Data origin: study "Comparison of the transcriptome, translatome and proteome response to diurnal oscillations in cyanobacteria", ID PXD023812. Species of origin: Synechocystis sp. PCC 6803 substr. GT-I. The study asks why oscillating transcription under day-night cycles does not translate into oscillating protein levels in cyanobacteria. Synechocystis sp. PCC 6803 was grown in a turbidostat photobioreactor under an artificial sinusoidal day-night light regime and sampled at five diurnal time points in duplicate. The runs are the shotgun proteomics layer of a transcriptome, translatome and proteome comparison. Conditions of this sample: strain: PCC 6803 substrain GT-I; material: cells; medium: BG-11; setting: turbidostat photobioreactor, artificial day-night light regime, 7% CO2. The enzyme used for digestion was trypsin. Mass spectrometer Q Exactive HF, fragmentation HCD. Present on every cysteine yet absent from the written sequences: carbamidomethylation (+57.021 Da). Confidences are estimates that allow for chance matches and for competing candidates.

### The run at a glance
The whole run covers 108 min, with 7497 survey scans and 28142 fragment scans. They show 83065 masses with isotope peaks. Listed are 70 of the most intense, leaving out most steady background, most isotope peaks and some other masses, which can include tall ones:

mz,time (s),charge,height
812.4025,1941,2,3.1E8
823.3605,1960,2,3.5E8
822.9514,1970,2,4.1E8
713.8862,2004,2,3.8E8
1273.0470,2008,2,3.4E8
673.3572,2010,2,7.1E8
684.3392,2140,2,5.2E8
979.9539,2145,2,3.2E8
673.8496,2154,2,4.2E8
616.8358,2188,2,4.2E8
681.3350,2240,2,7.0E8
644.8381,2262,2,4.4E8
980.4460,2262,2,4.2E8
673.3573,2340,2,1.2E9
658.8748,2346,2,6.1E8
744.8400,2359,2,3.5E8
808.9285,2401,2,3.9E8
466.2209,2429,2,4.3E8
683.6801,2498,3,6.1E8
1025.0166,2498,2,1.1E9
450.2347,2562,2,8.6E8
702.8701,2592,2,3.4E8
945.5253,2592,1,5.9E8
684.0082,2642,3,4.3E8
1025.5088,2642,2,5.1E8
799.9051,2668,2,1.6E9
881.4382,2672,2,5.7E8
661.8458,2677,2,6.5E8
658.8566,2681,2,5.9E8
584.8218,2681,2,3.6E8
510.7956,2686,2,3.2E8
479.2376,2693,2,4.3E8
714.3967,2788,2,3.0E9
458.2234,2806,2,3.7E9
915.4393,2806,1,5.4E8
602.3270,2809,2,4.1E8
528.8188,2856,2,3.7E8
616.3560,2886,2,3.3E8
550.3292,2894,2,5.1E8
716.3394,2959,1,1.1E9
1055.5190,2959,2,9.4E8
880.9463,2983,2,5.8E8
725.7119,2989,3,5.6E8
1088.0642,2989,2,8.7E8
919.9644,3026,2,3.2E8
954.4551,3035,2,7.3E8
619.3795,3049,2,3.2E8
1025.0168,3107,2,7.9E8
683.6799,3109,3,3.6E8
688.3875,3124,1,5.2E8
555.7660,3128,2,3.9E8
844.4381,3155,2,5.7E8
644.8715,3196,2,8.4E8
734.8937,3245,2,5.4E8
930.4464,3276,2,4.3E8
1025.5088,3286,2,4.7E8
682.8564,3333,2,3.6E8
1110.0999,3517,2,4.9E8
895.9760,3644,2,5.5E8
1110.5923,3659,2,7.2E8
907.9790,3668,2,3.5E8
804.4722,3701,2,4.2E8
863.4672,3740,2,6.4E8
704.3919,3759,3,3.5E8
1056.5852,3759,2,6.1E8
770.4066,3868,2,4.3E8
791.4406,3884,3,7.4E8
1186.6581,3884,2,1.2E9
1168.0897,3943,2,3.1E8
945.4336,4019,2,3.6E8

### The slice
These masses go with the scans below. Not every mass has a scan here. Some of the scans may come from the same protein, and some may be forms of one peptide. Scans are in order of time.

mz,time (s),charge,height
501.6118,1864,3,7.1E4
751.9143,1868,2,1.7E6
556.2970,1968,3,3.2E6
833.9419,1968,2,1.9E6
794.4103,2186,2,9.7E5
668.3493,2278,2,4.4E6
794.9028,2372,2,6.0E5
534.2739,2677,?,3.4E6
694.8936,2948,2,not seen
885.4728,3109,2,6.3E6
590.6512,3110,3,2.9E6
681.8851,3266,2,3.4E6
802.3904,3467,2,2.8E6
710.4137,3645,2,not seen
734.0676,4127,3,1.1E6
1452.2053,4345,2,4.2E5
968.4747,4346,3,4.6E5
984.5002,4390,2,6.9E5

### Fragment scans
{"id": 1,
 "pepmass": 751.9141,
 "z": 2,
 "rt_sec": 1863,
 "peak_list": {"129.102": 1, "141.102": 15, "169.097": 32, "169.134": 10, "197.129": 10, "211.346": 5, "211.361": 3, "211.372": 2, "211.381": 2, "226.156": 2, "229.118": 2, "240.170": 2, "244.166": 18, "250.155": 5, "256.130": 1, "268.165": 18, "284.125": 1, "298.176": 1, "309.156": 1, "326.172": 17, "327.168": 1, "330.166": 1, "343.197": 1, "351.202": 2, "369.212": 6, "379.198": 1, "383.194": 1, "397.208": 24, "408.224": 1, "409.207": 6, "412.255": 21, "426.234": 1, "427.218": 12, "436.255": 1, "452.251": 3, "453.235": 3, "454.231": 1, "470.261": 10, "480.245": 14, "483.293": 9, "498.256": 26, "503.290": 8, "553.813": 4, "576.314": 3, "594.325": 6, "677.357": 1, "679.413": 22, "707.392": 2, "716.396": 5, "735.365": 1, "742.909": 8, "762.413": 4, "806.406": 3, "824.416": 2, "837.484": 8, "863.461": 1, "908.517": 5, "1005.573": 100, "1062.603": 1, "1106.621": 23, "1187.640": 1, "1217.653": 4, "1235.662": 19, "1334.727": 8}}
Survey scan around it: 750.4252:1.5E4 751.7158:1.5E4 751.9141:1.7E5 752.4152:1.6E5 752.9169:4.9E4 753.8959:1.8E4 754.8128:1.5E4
Matched peaks: 244.17 [y2], 412.26 [y4], 483.29 [y5], 679.41 [y7], 837.48 [y9], 908.52 [y10], 1005.57 [y11], 503.29 [y11(2+)], 1106.62 [y12], 553.81 [y12(2+)], 1235.66 [y13], 1334.73 [y14], 716.40 [y15(2+)], 169.10 [b2], 268.17 [b3], 397.21 [b4], 498.26 [b5], 824.42 [b9], 129.10 [y1-H2O], 226.16 [y2-H2O], 298.18 [y3-NH3], 1217.65 [y13-H2O], 707.39 [y15-H2O(2+)], 250.16 [b3-H2O], 379.20 [b4-H2O], 480.25 [b5-H2O], 735.37 [b8-H2O], 806.41 [b9-H2O], 141.10 [a2], 240.17 [a3], 369.21 [a4], 470.26 [a5], 742.91 [precursor-H2O(2+)], 169.13 [internal-PV-CO], 197.13 [internal-PV], 229.12 [internal-VE], 256.13 [internal-PAS], 326.17 [internal-PVE], 327.17 [internal-PASA], 330.17 [internal-VET], 427.22 [internal-PVET], 436.26 [internal-PVAPA]
Possible identities: {"APVETPASAPVAPAPK": 0.99}
From: Sll1873 protein (sll1873, P74135)

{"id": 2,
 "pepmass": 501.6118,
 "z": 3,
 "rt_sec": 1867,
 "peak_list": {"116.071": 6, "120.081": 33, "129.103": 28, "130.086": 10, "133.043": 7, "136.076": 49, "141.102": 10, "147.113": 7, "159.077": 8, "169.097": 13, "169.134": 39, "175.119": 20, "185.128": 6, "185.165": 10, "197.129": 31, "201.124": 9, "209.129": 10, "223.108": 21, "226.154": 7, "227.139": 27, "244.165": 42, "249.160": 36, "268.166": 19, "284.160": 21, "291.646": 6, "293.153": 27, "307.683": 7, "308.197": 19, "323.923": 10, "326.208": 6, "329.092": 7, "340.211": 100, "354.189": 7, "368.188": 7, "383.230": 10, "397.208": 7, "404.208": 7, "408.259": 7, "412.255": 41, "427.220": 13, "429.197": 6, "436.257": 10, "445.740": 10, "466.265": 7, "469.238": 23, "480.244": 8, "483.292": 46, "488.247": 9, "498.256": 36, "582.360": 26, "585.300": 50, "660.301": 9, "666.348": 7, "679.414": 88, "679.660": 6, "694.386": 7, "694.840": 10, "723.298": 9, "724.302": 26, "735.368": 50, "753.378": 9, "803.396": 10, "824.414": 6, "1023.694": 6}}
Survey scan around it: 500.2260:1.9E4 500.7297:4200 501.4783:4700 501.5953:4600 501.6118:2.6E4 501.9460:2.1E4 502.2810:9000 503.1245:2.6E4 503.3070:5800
The same neutral mass as scan 1, at another charge and at about the same time. Recurring here: scan 1's b3, b4, b5, b9, y2, y4, y5 and y7.
Matched peaks: 147.11 [y1], 244.17 [y2], 412.26 [y4], 483.29 [y5], 582.36 [y6], 679.41 [y7], 340.21 [y7(2+)], 169.10 [b2], 268.17 [b3], 397.21 [b4], 498.26 [b5], 666.35 [b7], 753.38 [b8], 824.41 [b9], 129.10 [y1-H2O], 130.09 [y1-NH3], 226.15 [y2-H2O], 227.14 [y2-NH3], 466.27 [y5-NH3], 480.24 [b5-H2O], 735.37 [b8-H2O], 141.10 [a2], 159.08 [internal-AS], 169.13 [internal-PV-CO], 197.13 [internal-PV], 427.22 [internal-PVET], 436.26 [internal-PVAPA]
Possible identities: {"APVETPASAPVAPAPK": 0.99}
From: Sll1873 protein (sll1873, P74135)

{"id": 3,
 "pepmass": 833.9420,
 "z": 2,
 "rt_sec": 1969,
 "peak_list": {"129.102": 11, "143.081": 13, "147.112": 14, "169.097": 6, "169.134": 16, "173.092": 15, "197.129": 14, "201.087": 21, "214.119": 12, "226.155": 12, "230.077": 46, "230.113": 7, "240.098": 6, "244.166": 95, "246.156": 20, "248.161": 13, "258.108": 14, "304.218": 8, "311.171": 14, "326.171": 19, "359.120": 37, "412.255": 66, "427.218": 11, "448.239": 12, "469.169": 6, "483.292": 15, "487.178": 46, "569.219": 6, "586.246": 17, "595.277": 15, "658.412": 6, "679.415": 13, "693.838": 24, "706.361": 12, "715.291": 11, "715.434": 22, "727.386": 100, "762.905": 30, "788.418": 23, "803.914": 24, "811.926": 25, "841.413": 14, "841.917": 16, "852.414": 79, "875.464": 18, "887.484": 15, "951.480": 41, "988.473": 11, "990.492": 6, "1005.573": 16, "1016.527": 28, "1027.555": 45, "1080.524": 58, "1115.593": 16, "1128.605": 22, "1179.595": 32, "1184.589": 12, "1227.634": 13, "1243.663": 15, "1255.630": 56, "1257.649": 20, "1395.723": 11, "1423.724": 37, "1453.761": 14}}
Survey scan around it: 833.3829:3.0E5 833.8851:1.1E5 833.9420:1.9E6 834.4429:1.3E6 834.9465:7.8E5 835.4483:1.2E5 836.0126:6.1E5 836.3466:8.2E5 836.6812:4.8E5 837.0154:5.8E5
Compared with scan 1, this peptide measures about 164.06 Da heavier. Recurring here: scan 1's y2, y4, y5, y7 and y11. Moved by the same mass: scan 1's b9 to 988.47 (b11 here).
Matched peaks: 147.11 [y1], 244.17 [y2], 412.26 [y4], 483.29 [y5], 679.42 [y7], 1005.57 [y11], 1257.65 [y13], 1453.76 [y15], 727.39 [y15(2+)], 762.91 [y16(2+)], 143.08 [b2], 214.12 [b3], 311.17 [b4], 988.47 [b11], 1184.59 [b13], 1255.63 [b14], 1423.72 [b16], 129.10 [y1-H2O], 226.16 [y2-H2O], 1227.63 [a14], 1395.72 [a16], 230.11 [internal-ASA]
Possible identities: {"AAAPVETPASAPVAPAPK + a sodium ion in place of a proton (+21.982 Da) (site open)": 0.90}
From: Sll1873 protein (sll1873, P74135)

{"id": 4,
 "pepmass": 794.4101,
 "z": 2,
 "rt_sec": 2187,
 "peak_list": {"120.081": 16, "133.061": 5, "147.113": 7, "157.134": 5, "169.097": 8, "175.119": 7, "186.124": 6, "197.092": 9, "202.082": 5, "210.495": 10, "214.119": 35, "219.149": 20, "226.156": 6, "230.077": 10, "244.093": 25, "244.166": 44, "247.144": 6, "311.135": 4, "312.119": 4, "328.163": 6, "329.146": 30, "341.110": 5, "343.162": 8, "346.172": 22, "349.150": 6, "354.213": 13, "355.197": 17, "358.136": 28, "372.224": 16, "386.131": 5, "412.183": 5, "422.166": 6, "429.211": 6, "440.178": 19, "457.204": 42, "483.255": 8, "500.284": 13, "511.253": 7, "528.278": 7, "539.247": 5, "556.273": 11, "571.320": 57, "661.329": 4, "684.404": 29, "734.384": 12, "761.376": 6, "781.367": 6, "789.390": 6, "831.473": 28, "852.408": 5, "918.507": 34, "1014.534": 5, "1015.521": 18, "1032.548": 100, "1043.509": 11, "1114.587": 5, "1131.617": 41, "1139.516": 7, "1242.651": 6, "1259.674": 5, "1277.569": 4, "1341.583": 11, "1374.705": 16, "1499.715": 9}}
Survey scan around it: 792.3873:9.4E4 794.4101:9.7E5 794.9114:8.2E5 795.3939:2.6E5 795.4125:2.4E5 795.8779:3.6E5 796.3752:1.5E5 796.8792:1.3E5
Matched peaks: 147.11 [y1], 244.17 [y2], 372.22 [y3], 500.28 [y4], 571.32 [y5], 684.40 [y6], 831.47 [y7], 918.51 [y8], 1032.55 [y9], 1131.62 [y10], 1259.67 [y11], 1374.71 [y12], 214.12 [b2], 329.15 [b3], 457.20 [b4], 556.27 [b5], 226.16 [y2-H2O], 354.21 [y3-H2O], 355.20 [y3-NH3], 483.26 [y4-NH3], 1014.53 [y9-H2O], 1015.52 [y9-NH3], 1114.59 [y10-NH3], 1242.65 [y11-NH3], 197.09 [b2-NH3], 311.14 [b3-H2O], 312.12 [b3-NH3], 440.18 [b4-NH3], 539.25 [b5-NH3], 186.12 [a2], 429.21 [a4], 528.28 [a5], 202.08 [internal-NS], 230.08 [internal-ND], 244.09 [internal-DQ], 328.16 [internal-AQQ], 343.16 [internal-DQV], 349.15 [internal-NSF], 358.14 [internal-NDQ], 120.08 [immonium F]
Possible identities: {"VNDQVNSFIAQQPK": 0.99}
From: Chaperone protein ClpB 2 (clpB2, P74361)

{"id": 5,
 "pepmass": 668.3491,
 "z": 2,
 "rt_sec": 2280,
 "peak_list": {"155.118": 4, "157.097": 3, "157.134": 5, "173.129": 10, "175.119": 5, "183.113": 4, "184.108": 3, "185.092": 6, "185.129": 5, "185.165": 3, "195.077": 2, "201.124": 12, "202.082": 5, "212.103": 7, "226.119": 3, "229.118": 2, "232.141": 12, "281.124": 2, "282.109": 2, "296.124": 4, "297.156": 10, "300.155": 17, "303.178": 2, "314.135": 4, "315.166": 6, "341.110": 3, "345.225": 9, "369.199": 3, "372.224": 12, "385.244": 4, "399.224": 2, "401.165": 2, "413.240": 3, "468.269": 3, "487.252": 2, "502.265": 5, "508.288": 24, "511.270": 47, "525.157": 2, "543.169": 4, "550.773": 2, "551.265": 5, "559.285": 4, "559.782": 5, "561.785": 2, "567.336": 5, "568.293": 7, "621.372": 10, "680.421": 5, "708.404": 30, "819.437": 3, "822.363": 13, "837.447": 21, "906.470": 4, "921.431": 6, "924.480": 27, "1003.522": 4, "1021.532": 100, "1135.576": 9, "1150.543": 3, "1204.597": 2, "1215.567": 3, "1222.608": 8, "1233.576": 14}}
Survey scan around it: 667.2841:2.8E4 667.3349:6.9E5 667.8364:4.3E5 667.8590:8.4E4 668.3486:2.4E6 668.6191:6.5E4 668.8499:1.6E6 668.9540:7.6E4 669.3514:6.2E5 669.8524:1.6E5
Matched peaks: 175.12 [y1], 232.14 [y2], 345.23 [y3], 508.29 [y4], 621.37 [y5], 708.40 [y6], 837.45 [y7], 924.48 [y8], 1021.53 [y9], 511.27 [y9(2+)], 1135.58 [y10], 568.29 [y10(2+)], 1222.61 [y11], 201.12 [b2], 315.17 [b3], 819.44 [y7-H2O], 906.47 [y8-H2O], 1003.52 [y9-H2O], 502.27 [y9-H2O(2+)], 559.29 [y10-H2O(2+)], 559.78 [y10-NH3(2+)], 1204.60 [y11-H2O], 183.11 [b2-H2O], 297.16 [b3-H2O], 173.13 [a2], 157.10 [internal-PS-CO], 184.11 [internal-NP-CO], 185.09 [internal-PS], 202.08 [internal-SN], 212.10 [internal-NP], 296.12 [internal-PSE-H2O], 314.14 [internal-PSE], 401.17 [internal-PSES]
Possible identities: {"LSNPSESIYLGR": 0.99}
From: Chaperone protein ClpB 2 (clpB2, P74361)

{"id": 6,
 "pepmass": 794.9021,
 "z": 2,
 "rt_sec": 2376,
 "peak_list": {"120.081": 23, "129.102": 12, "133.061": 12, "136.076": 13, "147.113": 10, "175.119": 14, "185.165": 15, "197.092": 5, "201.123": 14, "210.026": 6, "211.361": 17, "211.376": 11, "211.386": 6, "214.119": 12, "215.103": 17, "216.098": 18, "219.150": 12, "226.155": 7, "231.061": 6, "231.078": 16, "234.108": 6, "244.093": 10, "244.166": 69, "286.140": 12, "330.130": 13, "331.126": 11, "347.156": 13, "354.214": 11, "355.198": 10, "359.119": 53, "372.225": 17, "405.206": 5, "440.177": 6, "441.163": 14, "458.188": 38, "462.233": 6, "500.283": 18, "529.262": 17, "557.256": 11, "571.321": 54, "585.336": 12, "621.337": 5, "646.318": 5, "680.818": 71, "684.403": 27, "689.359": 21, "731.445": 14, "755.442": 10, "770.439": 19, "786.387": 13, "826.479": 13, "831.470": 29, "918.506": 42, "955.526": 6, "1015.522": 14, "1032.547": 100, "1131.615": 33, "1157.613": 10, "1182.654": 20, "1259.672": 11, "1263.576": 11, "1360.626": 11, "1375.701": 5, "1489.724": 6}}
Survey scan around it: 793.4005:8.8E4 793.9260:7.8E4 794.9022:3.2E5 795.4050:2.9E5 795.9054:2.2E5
Compared with scan 4, this peptide measures about 0.98 Da heavier. Shared peaks include that scan's y4, y5, y6, y7, y8, y9, y10 and y11. Moved by the same mass: scan 4's b2 to 215.10, b3 to 330.13, b4 to 458.19, b5 to 557.26.
Matched peaks: 147.11 [y1], 244.17 [y2], 372.23 [y3], 500.28 [y4], 571.32 [y5], 684.40 [y6], 831.47 [y7], 918.51 [y8], 1032.55 [y9], 1131.62 [y10], 1259.67 [y11], 1489.72 [y13], 215.10 [b2], 330.13 [b3], 458.19 [b4], 557.26 [b5], 129.10 [y1-H2O], 226.16 [y2-H2O], 354.21 [y3-H2O], 355.20 [y3-NH3], 1015.52 [y9-NH3], 621.34 [y11-H2O(2+)], 197.09 [b2-H2O], 440.18 [b4-H2O], 441.16 [b4-NH3], 529.26 [a5], 786.39 [precursor-NH3(2+)], 214.12 [internal-VN], 216.10 [internal-DQ-CO], 231.06 [internal-N[+0.9840]D], 244.09 [internal-DQ], 359.12 [internal-N[+0.9840]DQ], 462.23 [internal-NSFI], 120.08 [immonium F]
Possible identities: {"VN[+0.9840]DQVNSFIAQQPK": 0.90}
From: Chaperone protein ClpB 2 (clpB2, P74361)

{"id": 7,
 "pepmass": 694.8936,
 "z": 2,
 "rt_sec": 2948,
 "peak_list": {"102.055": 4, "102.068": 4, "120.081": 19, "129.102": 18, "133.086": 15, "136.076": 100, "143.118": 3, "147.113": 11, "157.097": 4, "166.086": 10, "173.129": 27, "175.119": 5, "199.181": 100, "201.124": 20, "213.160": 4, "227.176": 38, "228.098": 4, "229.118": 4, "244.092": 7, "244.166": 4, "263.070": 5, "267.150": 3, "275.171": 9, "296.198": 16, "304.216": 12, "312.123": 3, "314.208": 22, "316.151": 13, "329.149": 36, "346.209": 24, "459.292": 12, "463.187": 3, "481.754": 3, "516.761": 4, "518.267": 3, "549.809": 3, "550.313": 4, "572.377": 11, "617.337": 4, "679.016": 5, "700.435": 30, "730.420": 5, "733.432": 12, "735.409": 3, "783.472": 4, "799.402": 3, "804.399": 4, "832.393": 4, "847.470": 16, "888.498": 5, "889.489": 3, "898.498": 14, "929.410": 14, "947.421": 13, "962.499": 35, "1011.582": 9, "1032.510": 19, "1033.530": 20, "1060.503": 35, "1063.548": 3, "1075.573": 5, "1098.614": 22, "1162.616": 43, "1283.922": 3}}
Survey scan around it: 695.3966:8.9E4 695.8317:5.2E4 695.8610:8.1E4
Matched peaks: 147.11 [y1], 275.17 [y3], 346.21 [y4], 459.29 [y5], 572.38 [y6], 700.44 [y8], 847.47 [y9], 962.50 [y10], 481.75 [y10(2+)], 1075.57 [y11], 1162.62 [y12], 227.18 [b2], 314.21 [b3], 129.10 [y1-H2O], 201.12 [y2-NH3], 783.47 [y9-CH4SO], 898.50 [y10-CH4SO], 1011.58 [y11-CH4SO], 1098.61 [y12-CH4SO], 296.20 [b3-H2O], 799.40 [b8-H2O], 199.18 [a2], 229.12 [internal-LD], 263.07 [internal-DM[+15.9949]], 316.15 [internal-SLD], 463.19 [internal-SLDM[+15.9949]]
Possible identities: {"LISLDM[+15.9949]GALIAGAK": 0.99}
From: Chaperone protein ClpB 2 (clpB2, P74361)

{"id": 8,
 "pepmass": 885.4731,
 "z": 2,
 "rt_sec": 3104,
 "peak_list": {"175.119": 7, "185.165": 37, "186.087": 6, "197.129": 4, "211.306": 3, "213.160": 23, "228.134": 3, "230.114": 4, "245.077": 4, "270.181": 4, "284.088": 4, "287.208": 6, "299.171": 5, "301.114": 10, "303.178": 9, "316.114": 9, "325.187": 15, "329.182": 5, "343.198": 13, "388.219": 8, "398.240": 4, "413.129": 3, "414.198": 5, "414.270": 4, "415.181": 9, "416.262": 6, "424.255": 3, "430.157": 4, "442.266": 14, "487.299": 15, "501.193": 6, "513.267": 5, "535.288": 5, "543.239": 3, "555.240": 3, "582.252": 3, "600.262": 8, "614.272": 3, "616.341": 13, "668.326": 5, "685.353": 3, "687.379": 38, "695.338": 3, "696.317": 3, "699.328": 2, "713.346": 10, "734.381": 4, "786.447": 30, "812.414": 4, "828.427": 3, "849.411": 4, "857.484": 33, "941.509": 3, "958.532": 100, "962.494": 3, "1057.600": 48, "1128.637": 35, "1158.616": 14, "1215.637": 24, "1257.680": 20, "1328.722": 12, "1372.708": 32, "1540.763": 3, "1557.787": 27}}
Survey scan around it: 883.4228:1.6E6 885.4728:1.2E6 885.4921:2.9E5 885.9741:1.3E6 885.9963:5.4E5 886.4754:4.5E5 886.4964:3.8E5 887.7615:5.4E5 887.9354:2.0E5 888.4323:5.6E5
Matched peaks: 175.12 [y1], 303.18 [y2], 416.26 [y3], 487.30 [y4], 616.34 [y5], 687.38 [y6], 786.45 [y7], 857.48 [y8], 958.53 [y9], 1057.60 [y10], 1128.64 [y11], 1257.68 [y12], 1372.71 [y13], 1557.79 [y15], 213.16 [b2], 270.18 [b3], 398.24 [b4], 513.27 [b5], 713.35 [b7], 812.41 [b8], 941.51 [y9-NH3], 1540.76 [y15-NH3], 695.34 [b7-H2O], 696.32 [b7-NH3], 185.17 [a2], 685.35 [a7], 186.09 [internal-GQ], 245.08 [internal-DE], 299.17 [internal-IGQ], 301.11 [internal-GQD], 316.11 [internal-DEA], 414.20 [internal-IGQD], 415.18 [internal-DEAV], 430.16 [internal-GQDE]
Possible identities: {"VIGQDEAVTAVAEAIQR": 0.99}
From: Chaperone protein ClpB 2 (clpB2, P74361)
Probable co-eluting peptide: ITQVIGPVIDAQFPSGK (2+, m/z 885.49): 343.20 [b3], 388.22 [y4], 442.27 [b4], 535.29 [y5], 734.38 [y7], 849.41 [y8], 962.49 [y9], 1158.62 [y11], 1215.64 [y12], 1328.72 [y13]

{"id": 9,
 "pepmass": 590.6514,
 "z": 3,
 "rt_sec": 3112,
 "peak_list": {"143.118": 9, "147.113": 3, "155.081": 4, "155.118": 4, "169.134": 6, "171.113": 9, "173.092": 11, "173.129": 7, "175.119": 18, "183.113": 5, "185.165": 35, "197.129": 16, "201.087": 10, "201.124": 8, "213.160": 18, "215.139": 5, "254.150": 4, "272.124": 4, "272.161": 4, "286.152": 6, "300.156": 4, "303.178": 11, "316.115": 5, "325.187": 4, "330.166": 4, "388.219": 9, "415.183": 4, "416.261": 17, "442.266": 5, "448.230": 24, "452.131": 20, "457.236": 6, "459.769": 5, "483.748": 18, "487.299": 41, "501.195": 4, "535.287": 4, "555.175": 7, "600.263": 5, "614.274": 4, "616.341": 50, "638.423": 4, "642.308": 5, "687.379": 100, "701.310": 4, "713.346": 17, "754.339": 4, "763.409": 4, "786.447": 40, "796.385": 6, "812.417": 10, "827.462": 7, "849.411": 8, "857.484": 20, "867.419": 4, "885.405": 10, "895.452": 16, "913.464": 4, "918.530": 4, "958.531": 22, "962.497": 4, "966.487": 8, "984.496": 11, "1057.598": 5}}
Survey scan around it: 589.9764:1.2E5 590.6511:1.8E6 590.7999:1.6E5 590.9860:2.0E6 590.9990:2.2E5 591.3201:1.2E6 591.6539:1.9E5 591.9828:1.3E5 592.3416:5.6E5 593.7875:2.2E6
The same neutral mass as scan 8, at another charge and at about the same time. Shared peaks include scan 8's y3, y4, y5, y6, y7, y8, y9 and y10.
Matched peaks: 175.12 [y1], 303.18 [y2], 416.26 [y3], 487.30 [y4], 616.34 [y5], 687.38 [y6], 786.45 [y7], 857.48 [y8], 958.53 [y9], 1057.60 [y10], 213.16 [b2], 642.31 [b6], 713.35 [b7], 812.42 [b8], 913.46 [b9], 984.50 [b10], 286.15 [y2-NH3], 895.45 [b9-H2O], 966.49 [b10-H2O], 185.17 [a2], 143.12 [internal-IG-CO], 155.08 [internal-TA-H2O], 171.11 [internal-IG], 173.09 [internal-TA], 173.13 [internal-VT-CO], 183.11 [internal-VT-H2O], 201.09 [internal-EA], 201.12 [internal-VT], 254.15 [internal-AVT-H2O], 272.12 [internal-AEA], 272.16 [internal-AVT], 300.16 [internal-EAV], 316.12 [internal-DEA], 415.18 [internal-DEAV]
Possible identities: {"VIGQDEAVTAVAEAIQR": 0.99}
From: Chaperone protein ClpB 2 (clpB2, P74361)

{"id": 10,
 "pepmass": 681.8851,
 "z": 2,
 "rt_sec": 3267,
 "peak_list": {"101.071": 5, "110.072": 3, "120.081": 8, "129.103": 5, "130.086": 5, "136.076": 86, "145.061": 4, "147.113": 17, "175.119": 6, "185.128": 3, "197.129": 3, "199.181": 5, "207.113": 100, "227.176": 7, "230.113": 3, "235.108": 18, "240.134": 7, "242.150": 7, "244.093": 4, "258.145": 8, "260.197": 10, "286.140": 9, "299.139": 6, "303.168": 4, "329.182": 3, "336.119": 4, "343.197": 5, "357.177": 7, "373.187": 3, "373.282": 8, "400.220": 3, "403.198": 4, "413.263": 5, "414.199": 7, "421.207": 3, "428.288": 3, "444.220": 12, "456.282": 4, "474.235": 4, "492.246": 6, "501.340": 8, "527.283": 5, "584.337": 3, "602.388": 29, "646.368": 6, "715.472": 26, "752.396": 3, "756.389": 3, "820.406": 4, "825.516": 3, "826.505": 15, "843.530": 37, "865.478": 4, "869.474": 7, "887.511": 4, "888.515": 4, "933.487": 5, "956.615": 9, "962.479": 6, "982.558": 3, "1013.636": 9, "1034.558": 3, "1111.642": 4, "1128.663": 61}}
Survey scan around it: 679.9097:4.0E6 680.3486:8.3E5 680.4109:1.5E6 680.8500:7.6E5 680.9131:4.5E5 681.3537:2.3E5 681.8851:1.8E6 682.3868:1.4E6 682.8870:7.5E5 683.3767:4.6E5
Matched peaks: 147.11 [y1], 260.20 [y2], 373.28 [y3], 501.34 [y4], 602.39 [y5], 715.47 [y6], 843.53 [y7], 956.62 [y8], 1013.64 [y9], 1128.66 [y10], 646.37 [y11(2+)], 235.11 [b2], 129.10 [y1-H2O], 130.09 [y1-NH3], 825.52 [y7-H2O], 826.51 [y7-NH3], 413.26 [y7-H2O(2+)], 1111.64 [y10-NH3], 207.11 [a2], 199.18 [internal-LL-CO], 227.18 [internal-LL], 230.11 [internal-TQ], 242.15 [internal-IQ], 286.14 [internal-N[+0.9840]GI], 336.12 [internal-YN[+0.9840]G], 343.20 [internal-QIT], 414.20 [internal-N[+0.9840]GIQ], 456.28 [internal-IQIT], 101.07 [immonium Q], 136.08 [immonium Y]
Possible identities: {"AYN[+0.9840]GIQITQLLK": 0.99}
From: Cell division response regulator DivK (divK, P73078)

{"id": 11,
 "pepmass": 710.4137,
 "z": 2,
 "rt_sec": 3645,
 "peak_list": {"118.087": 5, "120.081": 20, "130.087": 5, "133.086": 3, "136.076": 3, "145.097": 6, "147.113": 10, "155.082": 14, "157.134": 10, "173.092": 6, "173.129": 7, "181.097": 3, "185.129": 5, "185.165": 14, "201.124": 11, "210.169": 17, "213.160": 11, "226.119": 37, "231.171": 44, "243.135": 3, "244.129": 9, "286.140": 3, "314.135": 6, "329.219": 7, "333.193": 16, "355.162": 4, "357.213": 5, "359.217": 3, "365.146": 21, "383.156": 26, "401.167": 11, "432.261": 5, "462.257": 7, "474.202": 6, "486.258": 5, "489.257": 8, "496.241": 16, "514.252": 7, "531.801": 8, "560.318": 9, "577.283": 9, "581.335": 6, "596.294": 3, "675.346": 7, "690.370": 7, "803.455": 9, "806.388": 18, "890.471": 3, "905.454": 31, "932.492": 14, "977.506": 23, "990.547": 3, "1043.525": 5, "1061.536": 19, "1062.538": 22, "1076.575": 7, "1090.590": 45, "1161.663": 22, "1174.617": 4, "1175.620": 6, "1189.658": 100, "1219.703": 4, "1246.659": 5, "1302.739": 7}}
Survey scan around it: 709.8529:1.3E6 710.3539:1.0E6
Matched peaks: 118.09 [y1], 231.17 [y2], 1219.70 [y11], 201.12 [b2], 977.51 [b9], 489.26 [b9(2+)], 1090.59 [b10], 1189.66 [b11], 1302.74 [b12], 213.16 [y2-H2O], 173.13 [a2], 1161.66 [a11], 286.14 [internal-GDL], 120.08 [immonium F]
Possible identities: {"LSFTSLRGDLVIV": 0.90}
From: Chaperone protein ClpB 2 (clpB2, P74361)
Probable co-eluting peptide: ATAIEELIDDSIK (2+, m/z 709.37): 147.11 [y1], 173.09 [b2], 244.13 [b3], 357.21 [b4], 462.26 [y4], 486.26 [b5], 577.28 [y5], 690.37 [y6], 803.46 [y7], 932.49 [y8], 1061.54 [y9], 1174.62 [y10]

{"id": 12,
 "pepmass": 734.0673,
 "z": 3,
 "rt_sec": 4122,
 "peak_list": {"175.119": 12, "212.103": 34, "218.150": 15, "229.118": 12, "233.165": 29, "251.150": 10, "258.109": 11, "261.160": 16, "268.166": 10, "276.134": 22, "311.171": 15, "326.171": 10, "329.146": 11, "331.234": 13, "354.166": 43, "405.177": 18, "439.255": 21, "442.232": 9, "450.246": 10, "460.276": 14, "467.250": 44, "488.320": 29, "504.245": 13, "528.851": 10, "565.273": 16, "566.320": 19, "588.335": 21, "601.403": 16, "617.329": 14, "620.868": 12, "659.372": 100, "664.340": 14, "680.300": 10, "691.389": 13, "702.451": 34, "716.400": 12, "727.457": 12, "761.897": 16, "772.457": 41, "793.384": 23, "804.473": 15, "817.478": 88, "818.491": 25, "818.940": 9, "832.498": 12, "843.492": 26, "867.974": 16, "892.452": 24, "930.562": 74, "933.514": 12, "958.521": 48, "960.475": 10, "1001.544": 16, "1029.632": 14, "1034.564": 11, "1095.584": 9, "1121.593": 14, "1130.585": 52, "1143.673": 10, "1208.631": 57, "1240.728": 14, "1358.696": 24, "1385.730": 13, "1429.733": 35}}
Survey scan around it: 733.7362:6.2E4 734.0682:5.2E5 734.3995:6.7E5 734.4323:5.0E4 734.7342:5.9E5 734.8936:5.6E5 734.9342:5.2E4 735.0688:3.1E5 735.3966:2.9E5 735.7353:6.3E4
Matched peaks: 175.12 [y1], 488.32 [y4], 601.40 [y5], 702.45 [y6], 817.48 [y7], 930.56 [y8], 1029.63 [y9], 1143.67 [y10], 1240.73 [y11], 620.87 [y11(2+)], 276.13 [b2], 405.18 [b3], 504.25 [b4], 617.33 [b5], 716.40 [b6], 960.48 [b8], 311.17 [internal-PNV], 442.23 [internal-NVLD]
Possible identities: {"FQEVLVDEPNVLDTISILR": 0.99}
From: Chaperone protein ClpB 2 (clpB2, P74361)
Probable co-eluting peptide: FLSSTELQIAFGR (2+, m/z 734.89): 261.16 [b2], 450.25 [y4], 691.39 [y6], 804.47 [y7], 933.51 [y8], 1034.56 [y9], 1121.59 [y10], 1208.63 [y11]

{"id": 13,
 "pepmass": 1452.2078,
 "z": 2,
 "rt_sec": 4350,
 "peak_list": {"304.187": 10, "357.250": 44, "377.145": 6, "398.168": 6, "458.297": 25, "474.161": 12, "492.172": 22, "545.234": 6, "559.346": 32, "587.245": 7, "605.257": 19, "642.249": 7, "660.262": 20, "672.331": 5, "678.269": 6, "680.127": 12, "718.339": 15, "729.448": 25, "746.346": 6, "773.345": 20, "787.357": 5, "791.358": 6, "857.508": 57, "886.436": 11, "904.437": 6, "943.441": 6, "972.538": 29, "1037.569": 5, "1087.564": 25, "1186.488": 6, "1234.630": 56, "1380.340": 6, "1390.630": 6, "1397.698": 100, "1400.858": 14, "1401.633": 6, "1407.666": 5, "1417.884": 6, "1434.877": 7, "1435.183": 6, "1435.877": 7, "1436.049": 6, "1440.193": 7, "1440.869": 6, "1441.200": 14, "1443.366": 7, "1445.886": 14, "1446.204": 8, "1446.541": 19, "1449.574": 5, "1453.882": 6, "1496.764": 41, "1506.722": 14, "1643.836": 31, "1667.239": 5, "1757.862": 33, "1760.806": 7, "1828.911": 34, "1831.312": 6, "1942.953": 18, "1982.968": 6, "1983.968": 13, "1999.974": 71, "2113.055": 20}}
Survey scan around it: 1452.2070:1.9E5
Matched peaks: 357.25 [y3], 458.30 [y4], 559.35 [y5], 729.45 [y7], 857.51 [y9], 972.54 [y10], 1087.56 [y11], 1234.63 [y12], 1397.70 [y13], 1496.76 [y14], 1643.84 [y15], 1757.86 [y16], 1828.91 [y17], 1942.95 [y18], 1999.97 [y19], 2113.06 [y20], 678.27 [b7], 791.36 [b8], 904.44 [b9], 1407.67 [b14], 1506.72 [b15], 398.17 [b5-H2O], 545.23 [b6-H2O], 660.26 [b7-H2O], 773.35 [b8-H2O], 886.44 [b9-H2O], 1390.63 [b14-NH3], 377.15 [internal-N[+0.9840]GGF]
Possible identities: {"SVN[+0.9840]GGFDLLGNANFVYFDDGAGITTPLK": 0.90}
From: Slr1753 protein (slr1753, P73032)

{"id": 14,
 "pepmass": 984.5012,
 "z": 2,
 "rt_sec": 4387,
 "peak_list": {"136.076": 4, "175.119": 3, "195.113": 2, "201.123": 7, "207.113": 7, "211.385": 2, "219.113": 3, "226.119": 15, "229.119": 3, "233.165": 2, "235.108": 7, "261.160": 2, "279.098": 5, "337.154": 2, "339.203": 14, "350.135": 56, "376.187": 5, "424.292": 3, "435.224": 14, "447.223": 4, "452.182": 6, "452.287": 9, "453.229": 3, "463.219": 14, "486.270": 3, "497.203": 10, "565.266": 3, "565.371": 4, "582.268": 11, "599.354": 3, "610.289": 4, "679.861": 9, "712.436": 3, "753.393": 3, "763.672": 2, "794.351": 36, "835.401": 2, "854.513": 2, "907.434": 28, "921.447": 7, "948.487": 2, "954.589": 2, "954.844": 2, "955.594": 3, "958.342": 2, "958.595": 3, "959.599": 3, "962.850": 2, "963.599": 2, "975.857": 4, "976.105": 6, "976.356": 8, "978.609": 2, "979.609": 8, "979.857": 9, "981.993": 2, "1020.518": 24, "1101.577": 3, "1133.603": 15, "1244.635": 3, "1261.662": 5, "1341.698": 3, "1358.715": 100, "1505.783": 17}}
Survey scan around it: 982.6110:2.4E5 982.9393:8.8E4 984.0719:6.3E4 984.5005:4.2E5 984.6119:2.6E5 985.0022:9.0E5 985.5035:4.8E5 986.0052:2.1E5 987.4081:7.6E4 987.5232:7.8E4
Matched peaks: 175.12 [y1], 453.23 [y3], 582.27 [y4], 794.35 [y6], 907.43 [y7], 1020.52 [y8], 1133.60 [y9], 1261.66 [y10], 1358.72 [y11], 679.86 [y11(2+)], 1505.78 [y12], 753.39 [y12(2+)], 235.11 [b2], 350.14 [b3], 463.22 [b4], 610.29 [b5], 835.40 [b7], 948.49 [b8], 1244.64 [y10-NH3], 1341.70 [y11-NH3], 207.11 [a2], 435.22 [a4], 201.12 [internal-DI-CO], 226.12 [internal-PQ], 229.12 [internal-DI], 233.17 [internal-IF-CO], 261.16 [internal-IF], 279.10 [internal-YD], 339.20 [internal-PQL], 376.19 [internal-DIF], 452.29 [internal-PQLI], 486.27 [internal-IFPQ], 565.37 [internal-PQLIL], 136.08 [immonium Y]
Possible identities: {"AYDIFPQLILPDEFMR": 0.99}
From: Ribonucleoside-diphosphate reductase subunit alpha (nrdA, P74240)

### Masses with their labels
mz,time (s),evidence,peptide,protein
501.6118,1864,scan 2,APVETPASAPVAPAPK,Sll1873 protein (P74135)
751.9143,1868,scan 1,APVETPASAPVAPAPK,Sll1873 protein (P74135)
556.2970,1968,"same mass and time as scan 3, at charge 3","AAAPVETPASAPVAPAPK and a sodium ion in place of a proton (+21.982 Da), position not fixed by the fragments",Sll1873 protein (P74135)
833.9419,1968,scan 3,"AAAPVETPASAPVAPAPK, carrying a sodium ion in place of a proton (+21.982 Da) at an undetermined site",Sll1873 protein (P74135)
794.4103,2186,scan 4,VNDQVNSFIAQQPK,clpB2
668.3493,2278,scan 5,LSNPSESIYLGR,clpB2
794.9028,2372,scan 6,VN[+0.9840]DQVNSFIAQQPK,clpB2
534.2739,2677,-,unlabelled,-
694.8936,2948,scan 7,LISLDM[+15.9949]GALIAGAK,clpB2
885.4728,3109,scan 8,VIGQDEAVTAVAEAIQR,clpB2
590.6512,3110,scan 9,VIGQDEAVTAVAEAIQR,clpB2
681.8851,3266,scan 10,AYN[+0.9840]GIQITQLLK,divK
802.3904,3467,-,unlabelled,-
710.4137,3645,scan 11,LSFTSLRGDLVIV,clpB2
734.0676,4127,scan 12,FQEVLVDEPNVLDTISILR,clpB2
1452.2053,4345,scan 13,SVN[+0.9840]GGFDLLGNANFVYFDDGAGITTPLK,Slr1753 protein (P73032)
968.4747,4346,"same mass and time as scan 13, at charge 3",SVN[+0.9840]GGFDLLGNANFVYFDDGAGITTPLK,Slr1753 protein (P73032)
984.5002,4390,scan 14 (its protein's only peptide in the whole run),AYDIFPQLILPDEFMR,nrdA (rests on one peptide)

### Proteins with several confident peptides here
- Scans 1, 2 and 3: 2 peptides of Sll1873 protein (sll1873, P74135). These scans cover residues 61-78 of its 121 residues.
- Scans 4, 5, 6, 7, 8, 9, 11 and 12: 6 peptides of Chaperone protein ClpB 2 (clpB2, P74361). These scans cover residues 62-87, 239-252, 335-353, 576-592 and 860-872 of its 872 residues.